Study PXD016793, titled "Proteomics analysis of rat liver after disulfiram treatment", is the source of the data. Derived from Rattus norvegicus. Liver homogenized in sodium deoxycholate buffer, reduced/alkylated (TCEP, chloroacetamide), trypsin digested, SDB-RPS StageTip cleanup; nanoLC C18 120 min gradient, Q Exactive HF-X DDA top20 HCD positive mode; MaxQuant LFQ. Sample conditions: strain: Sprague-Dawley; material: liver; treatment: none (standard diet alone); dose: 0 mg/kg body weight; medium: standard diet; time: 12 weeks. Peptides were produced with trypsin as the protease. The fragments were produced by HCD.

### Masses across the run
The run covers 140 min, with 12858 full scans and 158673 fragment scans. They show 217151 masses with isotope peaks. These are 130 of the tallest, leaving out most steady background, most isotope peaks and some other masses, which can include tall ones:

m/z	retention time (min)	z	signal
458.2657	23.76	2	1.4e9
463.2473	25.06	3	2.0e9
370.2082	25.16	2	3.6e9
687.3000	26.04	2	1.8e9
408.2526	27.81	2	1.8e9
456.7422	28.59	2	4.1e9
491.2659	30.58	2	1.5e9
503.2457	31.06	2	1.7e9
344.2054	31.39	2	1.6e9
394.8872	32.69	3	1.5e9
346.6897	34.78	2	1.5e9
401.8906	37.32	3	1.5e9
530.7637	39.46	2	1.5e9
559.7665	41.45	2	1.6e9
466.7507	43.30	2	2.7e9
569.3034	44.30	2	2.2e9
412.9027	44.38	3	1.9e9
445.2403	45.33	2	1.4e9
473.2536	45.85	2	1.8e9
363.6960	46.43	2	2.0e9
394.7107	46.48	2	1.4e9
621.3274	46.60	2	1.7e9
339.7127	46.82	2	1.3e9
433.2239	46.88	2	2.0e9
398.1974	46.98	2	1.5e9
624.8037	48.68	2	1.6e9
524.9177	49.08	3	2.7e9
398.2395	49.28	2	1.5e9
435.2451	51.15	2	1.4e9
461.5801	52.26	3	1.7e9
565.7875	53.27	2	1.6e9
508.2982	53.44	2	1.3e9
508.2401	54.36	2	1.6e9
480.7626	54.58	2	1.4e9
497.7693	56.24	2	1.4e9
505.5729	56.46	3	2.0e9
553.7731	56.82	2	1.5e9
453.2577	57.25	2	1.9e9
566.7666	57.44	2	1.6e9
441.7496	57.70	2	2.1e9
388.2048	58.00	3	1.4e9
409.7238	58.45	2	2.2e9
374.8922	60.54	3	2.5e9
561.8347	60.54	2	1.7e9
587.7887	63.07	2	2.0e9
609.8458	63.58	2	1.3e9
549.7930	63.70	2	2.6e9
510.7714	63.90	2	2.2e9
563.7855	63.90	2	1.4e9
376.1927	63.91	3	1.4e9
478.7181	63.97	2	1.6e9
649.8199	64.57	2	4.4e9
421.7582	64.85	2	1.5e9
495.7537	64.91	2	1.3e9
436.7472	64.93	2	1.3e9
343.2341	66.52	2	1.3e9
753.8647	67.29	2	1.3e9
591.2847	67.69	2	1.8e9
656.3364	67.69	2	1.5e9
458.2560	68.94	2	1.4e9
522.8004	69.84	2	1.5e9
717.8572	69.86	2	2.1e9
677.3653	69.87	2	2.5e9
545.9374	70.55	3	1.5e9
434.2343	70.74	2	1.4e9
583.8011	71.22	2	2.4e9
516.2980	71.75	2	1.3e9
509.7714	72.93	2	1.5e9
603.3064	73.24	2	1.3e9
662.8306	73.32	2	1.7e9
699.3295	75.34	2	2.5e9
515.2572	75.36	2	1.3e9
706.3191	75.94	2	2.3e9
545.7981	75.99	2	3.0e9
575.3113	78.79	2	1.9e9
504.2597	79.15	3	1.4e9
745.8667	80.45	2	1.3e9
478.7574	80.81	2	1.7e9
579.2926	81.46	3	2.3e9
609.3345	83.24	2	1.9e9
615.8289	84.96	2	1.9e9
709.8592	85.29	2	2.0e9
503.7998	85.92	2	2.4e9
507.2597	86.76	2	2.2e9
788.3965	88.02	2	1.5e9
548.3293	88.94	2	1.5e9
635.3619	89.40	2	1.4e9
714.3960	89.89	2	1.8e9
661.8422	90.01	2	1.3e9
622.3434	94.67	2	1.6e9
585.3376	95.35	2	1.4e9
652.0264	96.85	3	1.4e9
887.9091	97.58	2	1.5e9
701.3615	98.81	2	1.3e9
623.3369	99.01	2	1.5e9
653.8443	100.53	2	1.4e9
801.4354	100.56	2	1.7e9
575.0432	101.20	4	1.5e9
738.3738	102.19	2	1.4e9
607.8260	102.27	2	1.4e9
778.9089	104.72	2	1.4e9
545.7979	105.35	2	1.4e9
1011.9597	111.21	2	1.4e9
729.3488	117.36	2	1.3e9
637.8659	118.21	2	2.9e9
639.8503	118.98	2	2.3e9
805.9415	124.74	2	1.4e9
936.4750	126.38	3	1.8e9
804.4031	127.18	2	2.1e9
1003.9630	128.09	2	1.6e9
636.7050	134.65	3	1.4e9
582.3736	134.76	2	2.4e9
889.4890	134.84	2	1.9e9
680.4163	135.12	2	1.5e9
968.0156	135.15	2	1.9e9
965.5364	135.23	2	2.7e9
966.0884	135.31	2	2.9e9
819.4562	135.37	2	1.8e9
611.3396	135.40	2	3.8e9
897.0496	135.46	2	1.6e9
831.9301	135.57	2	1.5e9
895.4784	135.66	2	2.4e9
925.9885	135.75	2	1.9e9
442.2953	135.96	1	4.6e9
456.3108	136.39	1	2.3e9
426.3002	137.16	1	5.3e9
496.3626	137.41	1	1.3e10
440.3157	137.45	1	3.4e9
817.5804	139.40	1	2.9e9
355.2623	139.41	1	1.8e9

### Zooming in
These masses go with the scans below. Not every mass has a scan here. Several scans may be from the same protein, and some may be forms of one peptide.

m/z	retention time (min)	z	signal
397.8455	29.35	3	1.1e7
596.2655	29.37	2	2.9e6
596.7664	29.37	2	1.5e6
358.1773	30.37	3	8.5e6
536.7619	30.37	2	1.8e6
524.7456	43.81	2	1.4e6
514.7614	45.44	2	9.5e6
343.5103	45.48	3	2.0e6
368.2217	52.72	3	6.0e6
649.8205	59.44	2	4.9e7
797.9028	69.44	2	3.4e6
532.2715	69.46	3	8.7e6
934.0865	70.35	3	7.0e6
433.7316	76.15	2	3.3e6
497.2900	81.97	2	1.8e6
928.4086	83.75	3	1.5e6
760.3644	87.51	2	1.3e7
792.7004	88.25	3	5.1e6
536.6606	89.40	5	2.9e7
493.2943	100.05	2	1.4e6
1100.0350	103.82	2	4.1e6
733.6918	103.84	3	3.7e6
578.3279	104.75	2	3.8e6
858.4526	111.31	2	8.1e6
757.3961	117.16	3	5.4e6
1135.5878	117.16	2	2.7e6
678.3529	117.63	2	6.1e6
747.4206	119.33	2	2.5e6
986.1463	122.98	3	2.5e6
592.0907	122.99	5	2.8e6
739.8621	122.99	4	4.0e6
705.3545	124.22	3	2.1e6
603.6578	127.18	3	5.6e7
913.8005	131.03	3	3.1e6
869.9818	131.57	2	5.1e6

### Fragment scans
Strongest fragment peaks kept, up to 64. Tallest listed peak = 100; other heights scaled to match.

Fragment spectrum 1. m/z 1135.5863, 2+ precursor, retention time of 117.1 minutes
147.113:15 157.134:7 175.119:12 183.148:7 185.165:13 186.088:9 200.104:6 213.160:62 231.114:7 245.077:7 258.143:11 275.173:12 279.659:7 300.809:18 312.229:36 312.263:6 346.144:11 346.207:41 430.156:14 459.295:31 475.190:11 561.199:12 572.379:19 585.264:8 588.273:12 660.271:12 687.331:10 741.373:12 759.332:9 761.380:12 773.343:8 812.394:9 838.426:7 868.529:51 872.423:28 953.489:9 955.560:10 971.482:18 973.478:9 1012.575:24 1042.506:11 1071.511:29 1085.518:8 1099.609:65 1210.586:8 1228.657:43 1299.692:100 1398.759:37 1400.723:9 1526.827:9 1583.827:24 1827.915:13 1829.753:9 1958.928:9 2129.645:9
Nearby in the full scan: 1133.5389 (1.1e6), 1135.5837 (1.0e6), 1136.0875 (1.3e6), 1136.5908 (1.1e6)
Matches:
1. VLVMDEGQVAESGSPAQLLAQK	0.99
From: ATP-binding cassette sub-family C member 6 (Abcc6, O88269)
Matched peaks:
1299.692  y13
1099.609  y11
213.160  b2
868.529  y8
1228.657  y12
346.207  y3
1398.759  y14
312.229  b3
459.295  y4
872.423  b8
1583.827  y16
1012.575  y10
572.379  y5
971.482  b9
147.113  y1
430.156  DEGQ internal
185.165  a2
1827.915  y18
275.173  y2
258.143  y2-NH3
346.144  VMD internal
475.190  VMDE internal
1042.506  b10
955.560  y9
687.331  b6
186.088  GQ internal
953.489  b9-H2O
1526.827  y15
1958.928  y19
245.077  DE internal
200.104  AQ internal

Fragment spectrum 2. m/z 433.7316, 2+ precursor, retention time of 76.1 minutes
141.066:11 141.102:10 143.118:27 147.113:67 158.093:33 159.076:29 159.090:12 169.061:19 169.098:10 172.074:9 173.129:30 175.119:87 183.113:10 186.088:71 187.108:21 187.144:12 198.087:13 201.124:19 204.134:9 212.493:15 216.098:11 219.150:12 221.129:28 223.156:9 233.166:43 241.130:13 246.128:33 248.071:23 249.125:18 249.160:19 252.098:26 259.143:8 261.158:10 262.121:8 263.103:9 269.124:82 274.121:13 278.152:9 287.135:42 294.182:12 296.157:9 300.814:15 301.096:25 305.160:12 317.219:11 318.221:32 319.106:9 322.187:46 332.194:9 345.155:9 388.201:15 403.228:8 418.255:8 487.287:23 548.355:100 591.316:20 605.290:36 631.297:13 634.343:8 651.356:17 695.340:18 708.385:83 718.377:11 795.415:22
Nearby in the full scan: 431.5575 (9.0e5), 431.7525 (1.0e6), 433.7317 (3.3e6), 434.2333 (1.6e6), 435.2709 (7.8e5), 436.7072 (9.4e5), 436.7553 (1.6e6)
Matches:
1. ASC[+57.0215]LLFR	0.75
From: ATP-binding cassette sub-family C member 6 (Abcc6, O88269), if the peptide is right
Matched peaks:
548.355  y4
175.119  y1
708.385  y5
322.187  y2
158.093  y1-NH3
159.076  b2
301.096  b3-H2O
795.415  y6
305.160  y2-NH3
141.066  b2-H2O
319.106  b3

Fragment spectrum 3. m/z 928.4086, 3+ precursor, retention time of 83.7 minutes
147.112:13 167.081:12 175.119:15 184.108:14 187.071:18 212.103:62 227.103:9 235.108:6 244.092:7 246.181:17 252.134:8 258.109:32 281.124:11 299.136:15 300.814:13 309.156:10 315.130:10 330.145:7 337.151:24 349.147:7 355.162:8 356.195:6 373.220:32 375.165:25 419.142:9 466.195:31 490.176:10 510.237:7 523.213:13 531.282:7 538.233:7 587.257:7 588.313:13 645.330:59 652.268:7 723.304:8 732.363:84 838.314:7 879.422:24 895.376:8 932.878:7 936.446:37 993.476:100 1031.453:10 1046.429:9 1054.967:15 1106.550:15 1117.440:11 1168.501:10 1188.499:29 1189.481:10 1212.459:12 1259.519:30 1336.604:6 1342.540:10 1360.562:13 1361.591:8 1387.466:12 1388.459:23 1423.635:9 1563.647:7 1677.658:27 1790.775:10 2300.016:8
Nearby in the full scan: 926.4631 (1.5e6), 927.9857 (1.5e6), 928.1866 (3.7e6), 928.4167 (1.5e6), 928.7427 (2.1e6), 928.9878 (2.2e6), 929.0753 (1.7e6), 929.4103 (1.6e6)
Matches:
1. [-17.0265]-QPAGEGEGEAHAAATSDDLGGFSGGGTPTR	0.99
From: ATP-binding cassette sub-family C member 6 (Abcc6, O88269)
Matched peaks:
993.476  y11
732.363  y8
645.330  y7
936.446  y10
258.109  AGE internal
373.220  y3
466.195  b5
1259.519  b14
1188.499  b13
1677.658  b18
879.422  y9
337.151  b4
187.071  GE internal
1106.550  y12
175.119  y1
588.313  y6
1360.562  b15
523.213  b6
1117.440  b12
315.130  AGEG internal
1790.775  b19
1342.540  b15-H2O
309.156  a4
1046.429  b11
1423.635  y15
419.142  TSDD internal
355.162  PAGE internal
252.134  a3
2300.016  y25-H2O
838.314  b9
652.268  b7
349.147  GGFS internal
531.282  y5
244.092  GEG internal
356.195  y3-NH3
1336.604  y14
235.108  FS internal

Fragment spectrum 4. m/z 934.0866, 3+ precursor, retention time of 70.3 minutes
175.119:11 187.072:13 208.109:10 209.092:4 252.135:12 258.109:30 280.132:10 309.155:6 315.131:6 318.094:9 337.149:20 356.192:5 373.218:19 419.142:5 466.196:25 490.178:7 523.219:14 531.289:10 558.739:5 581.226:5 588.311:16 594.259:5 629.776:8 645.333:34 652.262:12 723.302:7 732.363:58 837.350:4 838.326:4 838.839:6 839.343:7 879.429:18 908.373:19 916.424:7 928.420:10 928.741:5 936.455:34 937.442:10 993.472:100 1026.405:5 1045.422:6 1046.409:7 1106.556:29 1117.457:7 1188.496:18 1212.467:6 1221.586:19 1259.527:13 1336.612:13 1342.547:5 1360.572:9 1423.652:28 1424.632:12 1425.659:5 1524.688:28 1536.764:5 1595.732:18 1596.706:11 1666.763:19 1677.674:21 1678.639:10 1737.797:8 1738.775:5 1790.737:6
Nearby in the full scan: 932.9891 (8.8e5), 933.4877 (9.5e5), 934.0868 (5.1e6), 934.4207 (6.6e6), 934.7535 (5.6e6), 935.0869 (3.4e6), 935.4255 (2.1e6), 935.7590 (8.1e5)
Relative to scan 3, this peptide measures about 17.03 Da heavier. Recurring here: that scan's y7, y8, y9, y10, y11, y12, y14 and y15.
Matches:
1. QPAGEGEGEAHAAATSDDLGGFSGGGTPTR	0.99
From: ATP-binding cassette sub-family C member 6 (Abcc6, O88269)
Matched peaks:
993.472  y11
732.363  y8
936.455  y10
645.333  y7
258.109  AGE internal
1106.556  y12
1423.652  y15
1524.688  y16
466.196  b5-NH3
1677.674  b18-NH3
337.149  b4-NH3
373.218  y3
1666.763  y18
1221.586  y13
908.373  b10-H2O
879.429  y9
1595.732  y17
1188.496  b13-NH3
588.311  y6
523.219  b6-NH3
1259.527  b14-NH3
1336.612  y14
187.072  GE internal
652.262  b7-NH3
175.119  y1
531.289  y5
208.109  b2-H2O
280.132  b3-NH3
928.420  parent-NH3³⁺
1360.572  b15-NH3
318.094  SDD internal
1737.797  y19
629.776  b14-H2O²⁺
839.343  b18-NH3²⁺
1117.457  b12-NH3
1046.409  b11-NH3
838.839  b18-H2O²⁺
1045.422  b11-H2O
1790.737  b19-NH3
315.131  AGEG internal
356.192  y3-NH3
419.142  TSDD internal
594.259  b13-H2O²⁺
558.739  b12-H2O²⁺
209.092  b2-NH3
838.326  b9-NH3

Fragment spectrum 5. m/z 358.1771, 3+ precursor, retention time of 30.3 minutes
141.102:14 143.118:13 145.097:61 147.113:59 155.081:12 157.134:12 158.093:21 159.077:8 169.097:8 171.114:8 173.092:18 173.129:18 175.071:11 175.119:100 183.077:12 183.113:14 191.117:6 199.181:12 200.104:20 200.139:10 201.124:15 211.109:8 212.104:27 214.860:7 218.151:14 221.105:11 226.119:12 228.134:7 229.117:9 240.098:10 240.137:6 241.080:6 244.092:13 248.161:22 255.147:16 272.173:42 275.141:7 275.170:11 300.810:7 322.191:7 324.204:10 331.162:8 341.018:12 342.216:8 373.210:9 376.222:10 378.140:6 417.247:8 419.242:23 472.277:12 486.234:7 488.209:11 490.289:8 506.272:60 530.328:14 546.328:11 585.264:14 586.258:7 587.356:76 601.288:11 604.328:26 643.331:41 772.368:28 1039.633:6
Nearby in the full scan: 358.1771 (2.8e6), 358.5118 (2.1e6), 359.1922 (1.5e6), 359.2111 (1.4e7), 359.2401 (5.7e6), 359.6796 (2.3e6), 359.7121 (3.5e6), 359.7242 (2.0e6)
Matches:
1. TAQEHSFPR	0.99
From: DDB1- and CUL4-associated factor 11 (Dcaf11, Q5M9G8)
Matched peaks:
175.119  y1
145.097  a2
506.272  y4
272.173  y2
643.331  y5
772.368  y6
419.242  y3
158.093  y1-NH3
173.092  b2
255.147  y2-NH3
155.081  b2-H2O
486.234  y8²⁺

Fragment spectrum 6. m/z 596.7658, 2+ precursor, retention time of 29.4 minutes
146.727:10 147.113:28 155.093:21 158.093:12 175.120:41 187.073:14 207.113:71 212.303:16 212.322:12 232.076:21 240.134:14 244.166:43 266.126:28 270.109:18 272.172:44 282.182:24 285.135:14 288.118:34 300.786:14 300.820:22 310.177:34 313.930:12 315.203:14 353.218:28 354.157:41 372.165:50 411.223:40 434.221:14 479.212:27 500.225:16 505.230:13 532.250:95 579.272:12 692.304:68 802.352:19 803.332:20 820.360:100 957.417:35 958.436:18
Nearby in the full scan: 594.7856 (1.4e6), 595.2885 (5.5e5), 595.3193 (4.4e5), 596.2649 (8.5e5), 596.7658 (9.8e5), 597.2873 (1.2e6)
Matches:
1. SFHQEEQMR with an M+1 precursor	0.99
From: ATP-binding cassette sub-family C member 6 (Abcc6, O88269)
Matched peaks:
820.360  y6
207.113  a2
692.304  y5
372.165  b3
175.120  y1
354.157  b3-H2O
957.417  y7
266.126  HQ internal
479.212  y7²⁺
803.332  y6-NH3
802.352  y6-H2O
500.225  b4
434.221  y3
285.135  FH internal
158.093  y1-NH3

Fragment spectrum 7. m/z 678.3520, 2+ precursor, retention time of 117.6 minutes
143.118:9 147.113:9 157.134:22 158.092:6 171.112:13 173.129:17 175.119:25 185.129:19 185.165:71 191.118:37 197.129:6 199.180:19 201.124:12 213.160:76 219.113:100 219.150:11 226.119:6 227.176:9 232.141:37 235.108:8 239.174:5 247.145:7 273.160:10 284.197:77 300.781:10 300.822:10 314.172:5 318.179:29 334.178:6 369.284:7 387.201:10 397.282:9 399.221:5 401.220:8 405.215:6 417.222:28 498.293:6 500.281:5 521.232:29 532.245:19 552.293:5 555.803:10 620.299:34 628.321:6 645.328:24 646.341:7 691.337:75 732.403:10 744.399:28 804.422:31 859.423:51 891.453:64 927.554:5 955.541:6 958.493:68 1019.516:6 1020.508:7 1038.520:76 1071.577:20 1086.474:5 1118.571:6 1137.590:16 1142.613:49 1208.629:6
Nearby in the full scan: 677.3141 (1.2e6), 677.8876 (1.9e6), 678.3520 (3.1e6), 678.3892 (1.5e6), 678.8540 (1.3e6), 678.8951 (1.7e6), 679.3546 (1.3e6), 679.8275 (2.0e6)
Matches:
1. FAVFSIAVSSDGR	0.99
From: DDB1- and CUL4-associated factor 11 (Dcaf11, Q5M9G8)
Matched peaks:
219.113  b2
1038.520  y10
691.337  y7
891.453  y9
232.141  y2
191.118  a2
620.299  y6
804.422  y8
521.232  y5
318.179  b3
175.119  y1
157.134  IA-CO internal
185.129  IA internal
173.129  SI-CO internal
1137.590  y11
171.112  AV internal
201.124  SI internal
219.150  VF-CO internal
143.118  AV-CO internal
235.108  FS internal
247.145  VF internal
1020.508  y10-H2O
1208.629  y12
334.178  VFS internal
158.092  y1-NH3
405.215  AVFS internal
Apparently also in the isolation window: LVAIVDVIDQNR, charge 2, m/z 677.89; its peaks: b2 213.160, b3 284.197, b4 397.282, y3 417.222, y4 532.245, y5 645.328, y6 744.399, y7 859.423, y8 958.493, y9 1071.577, y10 1142.613

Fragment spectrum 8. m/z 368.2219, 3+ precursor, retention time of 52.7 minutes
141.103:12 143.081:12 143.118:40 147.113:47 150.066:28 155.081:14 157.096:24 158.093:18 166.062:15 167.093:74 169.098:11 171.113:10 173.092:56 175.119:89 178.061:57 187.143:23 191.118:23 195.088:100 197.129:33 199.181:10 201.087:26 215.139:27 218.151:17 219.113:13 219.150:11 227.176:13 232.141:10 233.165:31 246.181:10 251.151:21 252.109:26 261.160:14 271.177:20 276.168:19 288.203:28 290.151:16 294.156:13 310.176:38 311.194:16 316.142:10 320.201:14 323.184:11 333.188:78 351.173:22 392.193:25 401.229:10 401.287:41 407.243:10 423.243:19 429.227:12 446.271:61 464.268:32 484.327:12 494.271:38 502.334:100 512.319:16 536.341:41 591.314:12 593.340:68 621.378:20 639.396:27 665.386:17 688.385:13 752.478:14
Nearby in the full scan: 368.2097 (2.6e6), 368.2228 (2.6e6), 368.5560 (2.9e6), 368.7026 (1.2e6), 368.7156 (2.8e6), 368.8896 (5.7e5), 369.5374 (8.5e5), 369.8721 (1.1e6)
Matches:
1. GHGVLHTLIR	0.99
From: DDB1- and CUL4-associated factor 11 (Dcaf11, Q5M9G8)
Matched peaks:
502.334  y4
195.088  b2
175.119  y1
167.093  a2
446.271  y8-NH3²⁺
401.287  y3
288.203  y2
639.396  y5
252.109  b3
351.173  b4
271.177  y2-NH3
621.378  y5-H2O
158.093  y1-NH3
311.194  y5-H2O²⁺
752.478  y6
320.201  y5²⁺
294.156  HGV internal
484.327  y4-H2O
323.184  a4
407.243  HGVL internal

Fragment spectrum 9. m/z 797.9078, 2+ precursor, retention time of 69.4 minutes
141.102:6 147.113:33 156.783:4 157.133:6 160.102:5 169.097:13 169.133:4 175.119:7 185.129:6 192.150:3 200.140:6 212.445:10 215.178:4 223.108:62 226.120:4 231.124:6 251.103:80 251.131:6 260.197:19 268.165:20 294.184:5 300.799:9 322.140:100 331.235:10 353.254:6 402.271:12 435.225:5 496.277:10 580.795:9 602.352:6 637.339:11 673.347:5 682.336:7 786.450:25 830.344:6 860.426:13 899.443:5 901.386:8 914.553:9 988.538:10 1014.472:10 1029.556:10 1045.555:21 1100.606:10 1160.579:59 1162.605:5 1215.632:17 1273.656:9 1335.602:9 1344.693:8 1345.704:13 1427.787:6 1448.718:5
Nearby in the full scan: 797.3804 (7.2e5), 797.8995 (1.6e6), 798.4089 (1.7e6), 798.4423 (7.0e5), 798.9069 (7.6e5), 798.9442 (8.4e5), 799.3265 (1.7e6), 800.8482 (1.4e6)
Matches:
1. SYALN[+0.9840]GKEEAEAALK	0.90
From: Regulator of microtubule dynamics protein 3 (Rmdn3, Q66H15)
Matched peaks:
322.140  b3
251.103  b2
223.108  a2
1160.579  y11
147.113  y1
1045.555  y10
260.197  y2
860.426  y8
1345.704  y13 M+1
402.271  y4
637.339  y12²⁺
331.235  y3
988.538  y9
1335.602  b13
1273.656  y12
580.795  y11²⁺
1344.693  y13
185.129  AL internal
602.352  y6
157.133  AL-CO internal
435.225  b4

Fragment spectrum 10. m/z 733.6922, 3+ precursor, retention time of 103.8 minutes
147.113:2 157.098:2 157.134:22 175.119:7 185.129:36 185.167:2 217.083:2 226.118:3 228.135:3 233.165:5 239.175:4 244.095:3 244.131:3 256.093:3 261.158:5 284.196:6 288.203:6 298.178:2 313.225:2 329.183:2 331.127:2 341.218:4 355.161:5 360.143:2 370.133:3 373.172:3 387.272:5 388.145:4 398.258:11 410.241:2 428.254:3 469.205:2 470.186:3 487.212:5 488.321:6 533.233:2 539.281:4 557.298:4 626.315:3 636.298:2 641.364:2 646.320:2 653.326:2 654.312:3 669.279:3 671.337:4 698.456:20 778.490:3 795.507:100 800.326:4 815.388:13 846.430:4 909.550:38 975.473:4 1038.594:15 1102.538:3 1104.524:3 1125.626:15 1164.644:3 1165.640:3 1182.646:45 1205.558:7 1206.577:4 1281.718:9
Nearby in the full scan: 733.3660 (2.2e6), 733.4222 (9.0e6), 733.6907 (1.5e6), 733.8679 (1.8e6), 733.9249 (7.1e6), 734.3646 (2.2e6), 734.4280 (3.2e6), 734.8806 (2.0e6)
Matches:
1. AIPGEAGDAAMLSSLPQEGQEK	0.60
From: Regulator of microtubule dynamics protein 3 (Rmdn3, Q66H15), if the peptide is right
Matched peaks:
185.129  b2
157.134  a2
815.388  y7
539.281  b6
1102.538  y10
147.113  y1
Apparently also in the isolation window: ALVGSENPPLTVIR, charge 2, m/z 733.42; its peaks: y1 175.119, b3 284.196, y2 288.203, b4 341.218, y3 387.272, y4 488.321, b7 671.337, y6 698.456, y7 795.507, y8 909.550, y9 1038.594, y10 1125.626, y11 1182.646, y12 1281.718

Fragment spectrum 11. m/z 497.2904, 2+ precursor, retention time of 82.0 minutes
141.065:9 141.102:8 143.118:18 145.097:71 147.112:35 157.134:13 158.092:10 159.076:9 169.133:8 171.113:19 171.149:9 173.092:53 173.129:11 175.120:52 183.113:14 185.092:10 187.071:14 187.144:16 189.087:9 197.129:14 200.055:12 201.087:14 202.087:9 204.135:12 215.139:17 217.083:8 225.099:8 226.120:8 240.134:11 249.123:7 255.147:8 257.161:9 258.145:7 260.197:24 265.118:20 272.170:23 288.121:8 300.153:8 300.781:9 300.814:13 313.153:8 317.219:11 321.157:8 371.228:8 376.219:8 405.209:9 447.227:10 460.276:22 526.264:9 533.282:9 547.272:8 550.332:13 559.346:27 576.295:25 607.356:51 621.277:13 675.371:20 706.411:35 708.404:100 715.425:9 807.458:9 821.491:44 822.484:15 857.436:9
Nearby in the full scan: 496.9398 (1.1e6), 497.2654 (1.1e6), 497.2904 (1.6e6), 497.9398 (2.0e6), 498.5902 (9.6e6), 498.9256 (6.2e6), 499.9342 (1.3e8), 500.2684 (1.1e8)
Matches:
1. TAITGLVYR	0.99
From: ATP-binding cassette sub-family C member 6 (Abcc6, O88269)
Matched peaks:
708.404  y6
145.097  a2
173.092  b2
175.120  y1
607.356  y5
821.491  y7
550.332  y4
158.092  y1-NH3
371.228  TGLV internal
321.157  y2-NH3

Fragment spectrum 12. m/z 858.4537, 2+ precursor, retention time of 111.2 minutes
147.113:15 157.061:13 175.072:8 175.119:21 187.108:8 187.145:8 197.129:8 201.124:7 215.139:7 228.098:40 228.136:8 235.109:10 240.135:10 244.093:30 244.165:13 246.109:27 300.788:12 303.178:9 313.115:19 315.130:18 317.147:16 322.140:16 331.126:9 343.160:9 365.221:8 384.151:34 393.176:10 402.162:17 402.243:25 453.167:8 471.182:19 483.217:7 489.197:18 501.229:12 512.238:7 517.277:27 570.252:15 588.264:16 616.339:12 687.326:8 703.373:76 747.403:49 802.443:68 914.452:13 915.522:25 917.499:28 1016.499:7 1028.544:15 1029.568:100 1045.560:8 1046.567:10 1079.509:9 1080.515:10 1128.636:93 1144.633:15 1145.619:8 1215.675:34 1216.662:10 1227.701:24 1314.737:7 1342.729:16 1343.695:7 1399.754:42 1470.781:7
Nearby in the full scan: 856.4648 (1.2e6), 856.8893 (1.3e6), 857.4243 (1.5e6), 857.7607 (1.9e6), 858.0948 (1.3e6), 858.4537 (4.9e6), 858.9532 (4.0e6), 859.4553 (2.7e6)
Matches:
1. SSAAGDVVNLVSVDVQR	0.99
From: ATP-binding cassette sub-family C member 6 (Abcc6, O88269)
Matched peaks:
1029.568  y9
1128.636  y10
703.373  y6
802.443  y7
1399.754  y13
228.098  b3-H2O
244.093  AGD internal
517.277  y4
246.109  b3
915.522  y8
402.243  y3
1227.701  y11
175.119  y1
471.182  b6-H2O
489.197  b6
315.130  AAGD internal
1342.729  y12
317.147  b4
588.264  b7
570.252  b7-H2O
914.452  b10
157.061  b2-H2O
616.339  y5
343.160  DVQ internal
303.178  y2
187.108  VS internal
228.136  NL internal
175.072  b2
687.326  b8
1470.781  y14

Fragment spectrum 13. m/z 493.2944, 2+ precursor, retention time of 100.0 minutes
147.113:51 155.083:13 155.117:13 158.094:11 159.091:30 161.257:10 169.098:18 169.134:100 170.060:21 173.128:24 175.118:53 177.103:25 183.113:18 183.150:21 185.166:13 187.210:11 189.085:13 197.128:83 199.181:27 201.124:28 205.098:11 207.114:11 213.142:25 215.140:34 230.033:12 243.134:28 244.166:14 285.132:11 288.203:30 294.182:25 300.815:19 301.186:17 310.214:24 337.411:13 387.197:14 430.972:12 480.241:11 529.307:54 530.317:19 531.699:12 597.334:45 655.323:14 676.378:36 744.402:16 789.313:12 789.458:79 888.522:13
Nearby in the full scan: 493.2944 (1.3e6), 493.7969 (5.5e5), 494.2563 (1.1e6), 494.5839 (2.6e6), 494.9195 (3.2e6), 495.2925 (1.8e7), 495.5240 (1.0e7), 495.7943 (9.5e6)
Matches:
1. PVLFPGSLR	0.99
From: ATP-binding cassette sub-family C member 6 (Abcc6, O88269)
Matched peaks:
169.134  a2
197.128  b2
789.458  y7
529.307  y5
175.118  y1
676.378  y6
288.203  y2
201.124  SL internal
310.214  b3
173.128  SL-CO internal
183.113  SL-H2O internal
888.522  y8
158.094  y1-NH3

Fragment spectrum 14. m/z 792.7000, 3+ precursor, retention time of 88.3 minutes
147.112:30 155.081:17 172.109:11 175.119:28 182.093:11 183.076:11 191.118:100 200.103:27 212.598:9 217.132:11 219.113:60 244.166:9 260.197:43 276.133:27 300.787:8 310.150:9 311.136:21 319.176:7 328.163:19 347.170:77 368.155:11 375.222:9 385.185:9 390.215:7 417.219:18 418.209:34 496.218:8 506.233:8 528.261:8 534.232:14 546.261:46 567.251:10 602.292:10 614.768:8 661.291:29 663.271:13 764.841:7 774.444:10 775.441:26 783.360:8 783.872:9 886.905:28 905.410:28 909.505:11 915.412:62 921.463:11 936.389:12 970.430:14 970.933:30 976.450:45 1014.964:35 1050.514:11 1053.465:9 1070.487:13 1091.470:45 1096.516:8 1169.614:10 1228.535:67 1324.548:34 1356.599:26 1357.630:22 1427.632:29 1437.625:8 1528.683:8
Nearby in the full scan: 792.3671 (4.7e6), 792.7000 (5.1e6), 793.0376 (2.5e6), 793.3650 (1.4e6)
Matches:
1. AFQAQGPFTAQHDALMDENQR with an M+1 precursor	0.99
From: ATP-binding cassette sub-family C member 6 (Abcc6, O88269)
Matched peaks:
191.118  a2
347.170  b3
1228.535  y10
915.412  b17²⁺
219.113  b2
546.261  b5
1091.470  y9
976.450  y8
1014.964  y18²⁺
418.209  b4
970.933  b18-H2O²⁺
661.291  y5
1427.632  y12
886.905  y15²⁺
175.119  y1
905.410  y7
200.103  QA internal
276.133  FQ internal
1356.599  y11
328.163  QAQ internal
417.219  y3
155.081  GP internal
970.430  y17-H2O²⁺
1070.487  y19-NH3²⁺
172.109  QA-CO internal
385.185  QAQG internal
783.872  b15-NH3²⁺
528.261  b5-H2O
1528.683  y13
614.768  y10²⁺
390.215  a4
764.841  y13²⁺
319.176  a3

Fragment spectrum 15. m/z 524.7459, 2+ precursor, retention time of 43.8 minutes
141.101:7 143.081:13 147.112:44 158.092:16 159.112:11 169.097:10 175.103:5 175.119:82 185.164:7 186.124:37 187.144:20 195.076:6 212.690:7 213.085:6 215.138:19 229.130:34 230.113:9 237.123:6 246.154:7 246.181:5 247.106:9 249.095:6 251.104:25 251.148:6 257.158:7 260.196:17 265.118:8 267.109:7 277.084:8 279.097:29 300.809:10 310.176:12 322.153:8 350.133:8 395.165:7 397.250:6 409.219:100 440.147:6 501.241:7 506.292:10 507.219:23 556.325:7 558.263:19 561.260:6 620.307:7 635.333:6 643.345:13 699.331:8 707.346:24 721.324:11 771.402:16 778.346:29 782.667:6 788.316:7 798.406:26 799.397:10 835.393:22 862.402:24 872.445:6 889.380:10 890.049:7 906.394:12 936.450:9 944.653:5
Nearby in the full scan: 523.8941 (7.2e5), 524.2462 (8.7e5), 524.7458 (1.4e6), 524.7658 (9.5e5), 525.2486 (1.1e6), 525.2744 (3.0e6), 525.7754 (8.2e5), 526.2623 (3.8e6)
Matches:
1. AAQGYGYYR	0.99
From: Solute carrier family 37 (Glucose-6-phosphate transporter), member 4 (Slc37a4, Q6IRK4)
Matched peaks:
175.119  y1
778.346  y6
558.263  y4
158.092  y1-NH3
143.081  b2
906.394  y7
721.324  y5
889.380  y7-NH3
501.241  y3

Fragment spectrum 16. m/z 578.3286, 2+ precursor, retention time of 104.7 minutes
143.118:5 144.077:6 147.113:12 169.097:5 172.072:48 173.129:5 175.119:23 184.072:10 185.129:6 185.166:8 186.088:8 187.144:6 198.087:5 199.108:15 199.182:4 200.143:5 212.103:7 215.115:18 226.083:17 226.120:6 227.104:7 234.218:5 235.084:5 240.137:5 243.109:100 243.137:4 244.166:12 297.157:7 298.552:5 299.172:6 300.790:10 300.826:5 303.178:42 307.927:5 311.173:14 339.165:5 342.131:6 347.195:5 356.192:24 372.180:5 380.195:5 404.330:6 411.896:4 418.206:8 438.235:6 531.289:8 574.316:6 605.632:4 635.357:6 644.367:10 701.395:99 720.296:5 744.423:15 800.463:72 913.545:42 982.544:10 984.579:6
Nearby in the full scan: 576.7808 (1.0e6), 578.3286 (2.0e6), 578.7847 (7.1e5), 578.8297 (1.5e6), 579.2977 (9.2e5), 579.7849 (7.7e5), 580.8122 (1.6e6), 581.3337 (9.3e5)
Matches:
1. NGALVGLLDGAR	0.99
From: ATP-binding cassette sub-family C member 6 (Abcc6, O88269)
Matched peaks:
243.109  b3
701.395  y7
800.463  y8
172.072  b2
913.545  y9
303.178  y3
356.192  b4
175.119  y1
215.115  a3
226.083  b3-NH3
644.367  y6
531.289  y5
418.206  y4
438.235  b5-NH3
984.579  y10
185.129  AL internal
144.077  a2
339.165  b4-NH3
Apparently also in the isolation window: QGLLGINIAEK, charge 2, m/z 578.34; its peaks: y1 147.113, b2 186.088, b3 299.172, y3 347.195, y5 574.316, y7 744.423

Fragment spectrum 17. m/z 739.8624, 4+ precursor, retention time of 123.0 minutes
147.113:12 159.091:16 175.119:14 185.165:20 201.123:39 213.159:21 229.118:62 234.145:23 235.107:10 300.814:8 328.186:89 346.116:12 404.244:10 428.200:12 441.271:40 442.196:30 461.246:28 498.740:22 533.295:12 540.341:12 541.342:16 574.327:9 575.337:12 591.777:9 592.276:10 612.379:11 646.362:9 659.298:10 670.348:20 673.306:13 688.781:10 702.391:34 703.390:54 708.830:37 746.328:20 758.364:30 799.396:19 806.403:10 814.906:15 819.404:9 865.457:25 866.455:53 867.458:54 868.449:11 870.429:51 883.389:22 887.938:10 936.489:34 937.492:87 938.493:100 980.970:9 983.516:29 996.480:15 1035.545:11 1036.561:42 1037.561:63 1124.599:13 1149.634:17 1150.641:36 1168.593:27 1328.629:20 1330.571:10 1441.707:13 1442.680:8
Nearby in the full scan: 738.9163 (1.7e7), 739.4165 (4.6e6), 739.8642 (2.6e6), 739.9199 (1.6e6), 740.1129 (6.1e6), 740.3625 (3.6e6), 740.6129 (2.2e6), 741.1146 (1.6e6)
Matches:
1. KGDESAASHLWYAVLC[+57.0215]GQLAEHEGISK	0.99
From: Regulator of microtubule dynamics protein 3 (Rmdn3, Q66H15)
Matched peaks:
870.429  y8
708.830  b13²⁺
442.196  b9²⁺
758.364  b14²⁺
983.516  y9
1168.593  y11
234.145  y2
498.740  b10²⁺
883.389  b9
670.348  y6
1328.629  y12
746.328  b8
799.396  y7
159.091  imm W
996.480  b10
814.906  b15²⁺
673.306  b12²⁺
1441.707  y13
346.116  C[+57.0215]GQ internal
147.113  y1
533.295  y5
404.244  y4
887.938  y16²⁺
806.403  y15²⁺
592.276  b11²⁺ M+1
659.298  b7
591.777  b11²⁺
980.970  y17²⁺
Apparently also in the isolation window: DIVLVAYGALGTQR, charge 2, m/z 738.41; its peaks: y1 175.119, b2 229.118, b3 328.186, b4 441.271, y4 461.246, b5 540.341, y5 574.327, y7 702.391, y9 936.489

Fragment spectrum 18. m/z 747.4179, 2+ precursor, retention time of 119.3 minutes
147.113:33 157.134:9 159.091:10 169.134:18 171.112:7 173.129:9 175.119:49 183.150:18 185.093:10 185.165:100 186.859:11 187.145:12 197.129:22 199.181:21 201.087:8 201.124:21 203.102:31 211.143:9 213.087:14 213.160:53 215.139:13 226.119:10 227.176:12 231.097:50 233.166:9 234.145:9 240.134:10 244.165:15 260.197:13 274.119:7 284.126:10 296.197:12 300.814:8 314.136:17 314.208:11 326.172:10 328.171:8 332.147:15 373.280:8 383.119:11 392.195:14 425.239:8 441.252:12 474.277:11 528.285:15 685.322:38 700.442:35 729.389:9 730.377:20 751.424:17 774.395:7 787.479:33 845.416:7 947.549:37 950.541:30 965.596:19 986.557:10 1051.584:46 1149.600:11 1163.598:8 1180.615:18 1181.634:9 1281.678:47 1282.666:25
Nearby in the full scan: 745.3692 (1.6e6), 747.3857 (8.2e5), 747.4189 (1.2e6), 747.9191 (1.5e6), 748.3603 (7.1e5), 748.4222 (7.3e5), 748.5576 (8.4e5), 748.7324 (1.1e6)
Matches:
1. LVTETYSPVMLIK	0.99
From: Xaa-Pro aminopeptidase 2 (Xpnpep2, Q99MA2)
Matched peaks:
185.165  a2
213.160  b2
1281.678  y11
1051.584  y9
700.442  y6
147.113  y1
787.479  y7
950.541  y8
1180.615  y10
314.136  TET-H2O internal
332.147  TET internal
260.197  y2
296.197  b3-H2O
441.252  PVML internal
314.208  b3
328.171  PVM internal
425.239  b4-H2O
1163.598  y10-NH3
373.280  y3

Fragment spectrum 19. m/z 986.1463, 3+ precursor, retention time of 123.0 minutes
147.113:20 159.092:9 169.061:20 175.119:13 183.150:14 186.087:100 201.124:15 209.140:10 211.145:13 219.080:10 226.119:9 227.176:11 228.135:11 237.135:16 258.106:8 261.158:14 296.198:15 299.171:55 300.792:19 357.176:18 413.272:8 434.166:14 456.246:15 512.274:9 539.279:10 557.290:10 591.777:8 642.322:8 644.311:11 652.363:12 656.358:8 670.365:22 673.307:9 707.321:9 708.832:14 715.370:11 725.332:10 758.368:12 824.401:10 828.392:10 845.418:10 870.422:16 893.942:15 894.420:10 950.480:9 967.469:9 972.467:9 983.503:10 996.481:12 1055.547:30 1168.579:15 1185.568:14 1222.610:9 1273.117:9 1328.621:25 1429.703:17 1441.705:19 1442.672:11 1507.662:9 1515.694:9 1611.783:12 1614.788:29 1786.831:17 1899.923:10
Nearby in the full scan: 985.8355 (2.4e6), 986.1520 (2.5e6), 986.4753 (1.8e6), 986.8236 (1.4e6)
Same neutral mass as scan 17, in a different charge state and at about the same time. The peaks in common include scan 17's b13²⁺, b14²⁺, y1, y8, y9, y11, y12 and y13.
Matches:
1. KGDESAASHLWYAVLC[+57.0215]GQLAEHEGISK	0.90
From: Regulator of microtubule dynamics protein 3 (Rmdn3, Q66H15)
Matched peaks:
299.171  GQL internal
1328.621  y12
670.365  y6
147.113  y1
1441.705  y13
870.422  y8
1168.579  y11
708.832  b13²⁺
1611.783  b15-NH3
758.368  b14²⁺
996.481  b10
983.503  y9
159.092  imm W
1515.694  b14
972.467  y17-NH3²⁺
673.307  b12²⁺
591.777  b11²⁺

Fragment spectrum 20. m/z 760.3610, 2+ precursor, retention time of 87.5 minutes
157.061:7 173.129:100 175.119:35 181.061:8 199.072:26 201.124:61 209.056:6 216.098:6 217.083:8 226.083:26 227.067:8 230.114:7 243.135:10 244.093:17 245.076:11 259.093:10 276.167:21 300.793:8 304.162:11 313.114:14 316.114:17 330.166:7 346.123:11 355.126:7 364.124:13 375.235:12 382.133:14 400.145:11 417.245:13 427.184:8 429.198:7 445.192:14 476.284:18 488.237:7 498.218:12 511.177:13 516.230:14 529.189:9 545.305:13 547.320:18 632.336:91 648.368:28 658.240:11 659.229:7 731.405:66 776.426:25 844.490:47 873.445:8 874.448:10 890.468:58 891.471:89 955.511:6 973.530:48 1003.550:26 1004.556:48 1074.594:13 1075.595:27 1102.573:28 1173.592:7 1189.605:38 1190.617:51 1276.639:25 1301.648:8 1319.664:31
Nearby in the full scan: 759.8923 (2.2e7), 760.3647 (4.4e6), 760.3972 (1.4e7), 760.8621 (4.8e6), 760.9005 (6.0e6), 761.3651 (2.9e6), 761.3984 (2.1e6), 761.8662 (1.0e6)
Matches:
1. ENSSEELVSQLER	0.90
From: ATP-binding cassette sub-family C member 6 (Abcc6, O88269)
Matched peaks:
632.336  y5
731.405  y6
1190.617  y10 M+1
973.530  y8
844.490  y7
1189.605  y10
175.119  y1
1102.573  y9
226.083  b2-H2O
1276.639  y11
244.093  b2
313.114  b3-H2O
417.245  y3
545.305  y4
304.162  y2
346.123  SEE internal
400.145  b4-H2O
529.189  b5-H2O
227.067  b2-NH3
216.098  a2
Apparently also in the isolation window: SLEDALNQTATVTR, charge 2, m/z 759.89; its peaks: b2 201.124, y2 276.167, b3 330.166, y3 375.235, b4 445.192, y4 476.284, b5 516.230, y5 547.320, y6 648.368, y7 776.426, y8 890.468, y9 1003.550, y10 1074.594

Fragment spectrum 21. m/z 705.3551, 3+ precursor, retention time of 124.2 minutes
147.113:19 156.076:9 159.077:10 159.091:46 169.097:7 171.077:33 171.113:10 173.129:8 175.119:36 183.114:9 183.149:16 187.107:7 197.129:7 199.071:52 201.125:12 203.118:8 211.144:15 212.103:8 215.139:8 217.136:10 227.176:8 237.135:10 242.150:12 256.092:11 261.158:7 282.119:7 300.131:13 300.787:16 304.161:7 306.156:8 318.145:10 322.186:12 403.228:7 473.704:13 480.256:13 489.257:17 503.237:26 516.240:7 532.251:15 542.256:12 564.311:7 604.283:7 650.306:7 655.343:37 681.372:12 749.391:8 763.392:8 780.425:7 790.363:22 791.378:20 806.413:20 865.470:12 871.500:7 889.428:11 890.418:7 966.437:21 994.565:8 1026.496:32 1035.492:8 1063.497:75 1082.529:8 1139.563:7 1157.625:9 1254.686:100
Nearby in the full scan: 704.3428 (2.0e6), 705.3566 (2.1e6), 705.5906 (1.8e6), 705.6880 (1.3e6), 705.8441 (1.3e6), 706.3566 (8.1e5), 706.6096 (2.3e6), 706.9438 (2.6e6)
Matches:
1. LPSSAAQPLWPC[+57.0215]GGQIEFR	0.99
From: ATP-binding cassette sub-family C member 6 (Abcc6, O88269)
Matched peaks:
1063.497  y9
159.091  imm W
655.343  b7
175.119  y1
966.437  y8
806.413  y7
183.149  a2
211.144  b2
532.251  y9²⁺
322.186  y2
542.256  PSSAAQ internal
865.470  b9
749.391  y6
564.311  y4

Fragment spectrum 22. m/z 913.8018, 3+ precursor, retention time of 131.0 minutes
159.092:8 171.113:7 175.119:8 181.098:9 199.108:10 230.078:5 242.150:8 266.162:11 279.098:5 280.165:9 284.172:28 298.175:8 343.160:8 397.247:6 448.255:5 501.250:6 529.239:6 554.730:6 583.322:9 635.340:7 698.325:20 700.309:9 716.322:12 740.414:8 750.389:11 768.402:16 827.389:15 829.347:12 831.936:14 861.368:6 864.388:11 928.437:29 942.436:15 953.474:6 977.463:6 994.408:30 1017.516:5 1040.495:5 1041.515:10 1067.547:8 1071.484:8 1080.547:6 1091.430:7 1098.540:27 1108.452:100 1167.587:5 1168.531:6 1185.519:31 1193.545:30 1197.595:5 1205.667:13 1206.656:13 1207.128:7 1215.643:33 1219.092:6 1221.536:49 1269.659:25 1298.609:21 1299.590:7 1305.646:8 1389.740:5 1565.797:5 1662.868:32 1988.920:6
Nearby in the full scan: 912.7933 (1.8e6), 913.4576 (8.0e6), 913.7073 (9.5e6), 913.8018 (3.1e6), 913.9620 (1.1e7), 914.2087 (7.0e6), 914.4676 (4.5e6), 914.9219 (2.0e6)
Matches:
1. LQEATEGGIWIDGVPITDM[+15.9949]GLHTLR with an M+1 precursor	0.55
From: ATP-binding cassette sub-family C member 6 (Abcc6, O88269), if the peptide is right
Matched peaks:
1269.659  y11
1205.667  y11-CH4SO
1041.515  y9-H2O
242.150  b2
159.092  imm W
175.119  y1
635.340  y11²⁺

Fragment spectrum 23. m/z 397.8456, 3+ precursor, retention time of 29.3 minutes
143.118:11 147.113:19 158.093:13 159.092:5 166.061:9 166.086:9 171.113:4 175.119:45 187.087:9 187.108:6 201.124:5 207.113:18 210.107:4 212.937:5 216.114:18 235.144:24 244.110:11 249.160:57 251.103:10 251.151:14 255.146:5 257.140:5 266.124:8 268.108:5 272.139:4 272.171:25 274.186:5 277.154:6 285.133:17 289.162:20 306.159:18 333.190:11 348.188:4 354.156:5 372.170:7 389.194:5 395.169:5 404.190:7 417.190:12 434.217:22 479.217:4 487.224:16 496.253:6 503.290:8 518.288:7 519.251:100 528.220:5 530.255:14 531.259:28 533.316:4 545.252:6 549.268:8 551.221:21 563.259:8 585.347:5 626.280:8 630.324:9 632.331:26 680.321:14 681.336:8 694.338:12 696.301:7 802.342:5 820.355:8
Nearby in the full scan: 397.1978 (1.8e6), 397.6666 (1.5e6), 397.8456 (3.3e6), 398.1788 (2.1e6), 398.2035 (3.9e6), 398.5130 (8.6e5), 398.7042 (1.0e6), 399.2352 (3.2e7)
Matches:
1. SFHQEEQMR	0.99
From: ATP-binding cassette sub-family C member 6 (Abcc6, O88269)
Matched peaks:
175.119  y1
434.217  y3
306.159  y2
207.113  a2
158.093  y1-NH3
417.190  y3-NH3
820.355  y6
563.259  y4
372.170  b3
545.252  y4-H2O
802.342  y6-H2O
395.169  HQE internal
354.156  b3-H2O
479.217  y7²⁺

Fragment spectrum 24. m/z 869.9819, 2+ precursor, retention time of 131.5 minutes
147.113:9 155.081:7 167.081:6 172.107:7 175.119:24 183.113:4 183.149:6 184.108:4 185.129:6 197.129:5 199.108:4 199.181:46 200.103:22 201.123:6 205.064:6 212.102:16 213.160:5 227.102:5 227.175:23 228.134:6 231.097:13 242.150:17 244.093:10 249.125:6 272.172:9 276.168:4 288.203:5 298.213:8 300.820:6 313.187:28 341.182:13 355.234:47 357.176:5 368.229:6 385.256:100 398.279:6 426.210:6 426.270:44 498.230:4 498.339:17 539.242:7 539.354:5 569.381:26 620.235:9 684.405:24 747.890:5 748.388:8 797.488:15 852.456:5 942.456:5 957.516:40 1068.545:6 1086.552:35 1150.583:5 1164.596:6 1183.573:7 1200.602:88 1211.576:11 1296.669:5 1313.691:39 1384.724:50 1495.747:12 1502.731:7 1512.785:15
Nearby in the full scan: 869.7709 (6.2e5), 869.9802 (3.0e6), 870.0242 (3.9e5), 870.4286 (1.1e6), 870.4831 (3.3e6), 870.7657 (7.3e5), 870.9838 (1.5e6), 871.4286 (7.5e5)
Matches:
1. IIQALNEC[+57.0215]LDALLPR	0.75
Matched peaks:
385.256  y3
1200.602  y10
1384.724  y12
355.234  b3
199.181  a2
426.270  b4
957.516  y8
1313.691  y11
1086.552  y9
313.187  IQA internal
569.381  y5
175.119  y1
684.405  y6
227.175  b2
200.103  QA internal
498.339  y4
242.150  IQ internal
797.488  y7
1512.785  y13
1495.747  y13-NH3
244.093  NE internal
272.172  y2
298.213  ALL internal
748.388  y13-NH3²⁺
1183.573  y10-NH3
172.107  QA-CO internal
228.134  LN internal
185.129  AL internal
1068.545  y9-H2O
368.229  y3-NH3
398.279  a4
747.890  y13-H2O²⁺
1296.669  y11-NH3
357.176  LNE internal
539.354  b5

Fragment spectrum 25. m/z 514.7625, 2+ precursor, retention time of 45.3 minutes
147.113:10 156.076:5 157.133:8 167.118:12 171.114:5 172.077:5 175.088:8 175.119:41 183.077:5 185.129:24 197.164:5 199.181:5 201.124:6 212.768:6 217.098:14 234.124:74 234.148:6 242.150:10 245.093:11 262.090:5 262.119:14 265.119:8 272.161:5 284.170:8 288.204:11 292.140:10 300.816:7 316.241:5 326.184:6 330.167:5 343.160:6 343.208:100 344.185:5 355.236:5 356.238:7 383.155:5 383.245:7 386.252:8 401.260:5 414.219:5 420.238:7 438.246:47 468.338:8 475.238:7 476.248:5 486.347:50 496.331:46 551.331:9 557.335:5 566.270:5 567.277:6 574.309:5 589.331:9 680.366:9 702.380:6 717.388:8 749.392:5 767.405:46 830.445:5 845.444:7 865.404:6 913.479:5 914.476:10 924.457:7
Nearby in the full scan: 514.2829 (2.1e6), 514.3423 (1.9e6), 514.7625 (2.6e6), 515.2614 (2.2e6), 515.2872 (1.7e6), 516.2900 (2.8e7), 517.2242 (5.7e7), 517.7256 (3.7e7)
Matches:
1. NFSELPGHK	0.99
From: ATP-binding cassette sub-family C member 6 (Abcc6, O88269)
Matched peaks:
234.124  a2
438.246  y4
767.405  y7
262.119  b2
245.093  b2-NH3
147.113  y1
292.140  PGH internal
914.476  y8
680.366  y6
551.331  y5
284.170  y2
420.238  y4-H2O
749.392  y7-H2O
330.167  SEL internal
Apparently also in the isolation window: LAQQLTAER, charge 2, m/z 515.29; its peaks: y1 175.119, b2 185.129, y4 476.248, y5 589.331, y6 717.388, y7 845.444

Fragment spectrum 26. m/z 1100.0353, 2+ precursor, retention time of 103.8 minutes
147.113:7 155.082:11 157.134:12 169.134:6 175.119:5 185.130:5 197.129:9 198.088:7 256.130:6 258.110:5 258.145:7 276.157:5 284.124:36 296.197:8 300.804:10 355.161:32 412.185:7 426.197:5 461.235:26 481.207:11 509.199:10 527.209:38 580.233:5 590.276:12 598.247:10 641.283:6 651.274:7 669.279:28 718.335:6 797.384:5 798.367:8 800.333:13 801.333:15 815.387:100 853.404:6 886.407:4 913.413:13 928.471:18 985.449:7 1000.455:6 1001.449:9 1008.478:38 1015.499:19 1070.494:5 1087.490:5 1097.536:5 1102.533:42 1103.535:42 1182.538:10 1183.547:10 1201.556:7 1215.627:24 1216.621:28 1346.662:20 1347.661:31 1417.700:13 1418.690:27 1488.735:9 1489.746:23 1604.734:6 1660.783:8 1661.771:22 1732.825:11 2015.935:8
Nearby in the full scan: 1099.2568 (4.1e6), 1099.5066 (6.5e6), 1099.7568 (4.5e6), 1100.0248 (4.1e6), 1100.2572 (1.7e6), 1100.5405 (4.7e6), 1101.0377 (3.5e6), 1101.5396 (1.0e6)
Matches:
1. AIPGEAGDAAMLSSLPQEGQEK	0.99
From: Regulator of microtubule dynamics protein 3 (Rmdn3, Q66H15)
Matched peaks:
815.387  y7
1103.535  y10 M+1
1102.533  y10
527.209  PGEAGD internal
284.124  PGE internal
355.161  PQE internal
1347.661  y12 M+1
669.279  PQEGQE internal
1216.621  y11 M+1
461.235  y4
1215.627  y11
1346.662  y12
1015.499  y9
928.471  y8
1417.700  y13
590.276  y5
157.134  a2
1488.735  y14
798.367  y7-NH3
1660.783  y16
412.185  PQEG internal
147.113  y1
258.145  y2-H2O
853.404  b10
718.335  y6
258.110  GEA internal
797.384  y7-H2O
1097.536  b12
185.130  b2
276.157  y2

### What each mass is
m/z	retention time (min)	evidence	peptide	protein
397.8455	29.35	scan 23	SFHQEEQMR	Abcc6
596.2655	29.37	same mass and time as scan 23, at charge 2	SFHQEEQMR	Abcc6
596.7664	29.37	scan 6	SFHQEEQMR with an M+1 precursor	Abcc6
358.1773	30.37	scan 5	TAQEHSFPR	Dcaf11
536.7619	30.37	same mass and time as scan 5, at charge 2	TAQEHSFPR	Dcaf11
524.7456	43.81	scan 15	AAQGYGYYR	Slc37a4
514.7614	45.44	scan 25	NFSELPGHK	Abcc6
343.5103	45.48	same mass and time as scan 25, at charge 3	NFSELPGHK	Abcc6
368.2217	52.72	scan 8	GHGVLHTLIR	Dcaf11
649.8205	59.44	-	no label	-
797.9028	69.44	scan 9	SYALN[+0.9840]GKEEAEAALK	Rmdn3
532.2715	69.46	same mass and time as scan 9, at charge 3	SYALN[+0.9840]GKEEAEAALK	Rmdn3
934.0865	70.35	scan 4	QPAGEGEGEAHAAATSDDLGGFSGGGTPTR	Abcc6
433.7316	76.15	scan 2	ASC[+57.0215]LLFR (uncertain)	Abcc6, if the peptide is right
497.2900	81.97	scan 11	TAITGLVYR	Abcc6
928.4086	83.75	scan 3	[-17.0265]-QPAGEGEGEAHAAATSDDLGGFSGGGTPTR	Abcc6
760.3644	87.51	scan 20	ENSSEELVSQLER	Abcc6
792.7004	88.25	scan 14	AFQAQGPFTAQHDALMDENQR with an M+1 precursor	Abcc6
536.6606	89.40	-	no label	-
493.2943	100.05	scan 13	PVLFPGSLR	Abcc6
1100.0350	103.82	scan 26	AIPGEAGDAAMLSSLPQEGQEK	Rmdn3
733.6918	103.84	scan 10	AIPGEAGDAAMLSSLPQEGQEK (uncertain)	Rmdn3, if the peptide is right
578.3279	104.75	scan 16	NGALVGLLDGAR	Abcc6
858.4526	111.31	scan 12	SSAAGDVVNLVSVDVQR	Abcc6
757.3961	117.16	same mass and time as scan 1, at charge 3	VLVMDEGQVAESGSPAQLLAQK	Abcc6
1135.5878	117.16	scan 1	VLVMDEGQVAESGSPAQLLAQK	Abcc6
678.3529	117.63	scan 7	FAVFSIAVSSDGR	Dcaf11
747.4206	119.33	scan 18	LVTETYSPVMLIK	Xpnpep2
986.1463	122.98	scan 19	KGDESAASHLWYAVLC[+57.0215]GQLAEHEGISK	Rmdn3
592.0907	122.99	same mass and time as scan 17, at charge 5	KGDESAASHLWYAVLC[+57.0215]GQLAEHEGISK	Rmdn3
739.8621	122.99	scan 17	KGDESAASHLWYAVLC[+57.0215]GQLAEHEGISK	Rmdn3
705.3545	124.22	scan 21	LPSSAAQPLWPC[+57.0215]GGQIEFR	Abcc6
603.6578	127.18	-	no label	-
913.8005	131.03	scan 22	LQEATEGGIWIDGVPITDM[+15.9949]GLHTLR with an M+1 precursor (uncertain)	Abcc6, if the peptide is right
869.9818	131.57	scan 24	IIQALNEC[+57.0215]LDALLPR (uncertain)	-

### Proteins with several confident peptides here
- Scans 1, 3, 4, 6, 11, 12, 13, 14, 16, 20, 21, 23 and 25: 11 peptides of ATP-binding cassette sub-family C member 6 (Abcc6, O88269). These scans cover residues 248-260, 265-273, 381-389, 401-417, 472-480, 842-883, 1138-1158, 1249-1267, 1348-1356 and 1468-1489 of its 1502 residues. Scans 2 and 22 may belong here too.
- Scans 5, 7 and 8: 3 peptides of DDB1- and CUL4-associated factor 11 (Dcaf11, Q5M9G8). These scans cover residues 125-133, 266-278 and 433-442 of its 549 residues.
- Scans 9, 17, 19 and 26: 3 peptides of Regulator of microtubule dynamics protein 3 (Rmdn3, Q66H15). These scans cover residues 68-89 and 300-341 of its 471 residues. Scan 10 may belong here too.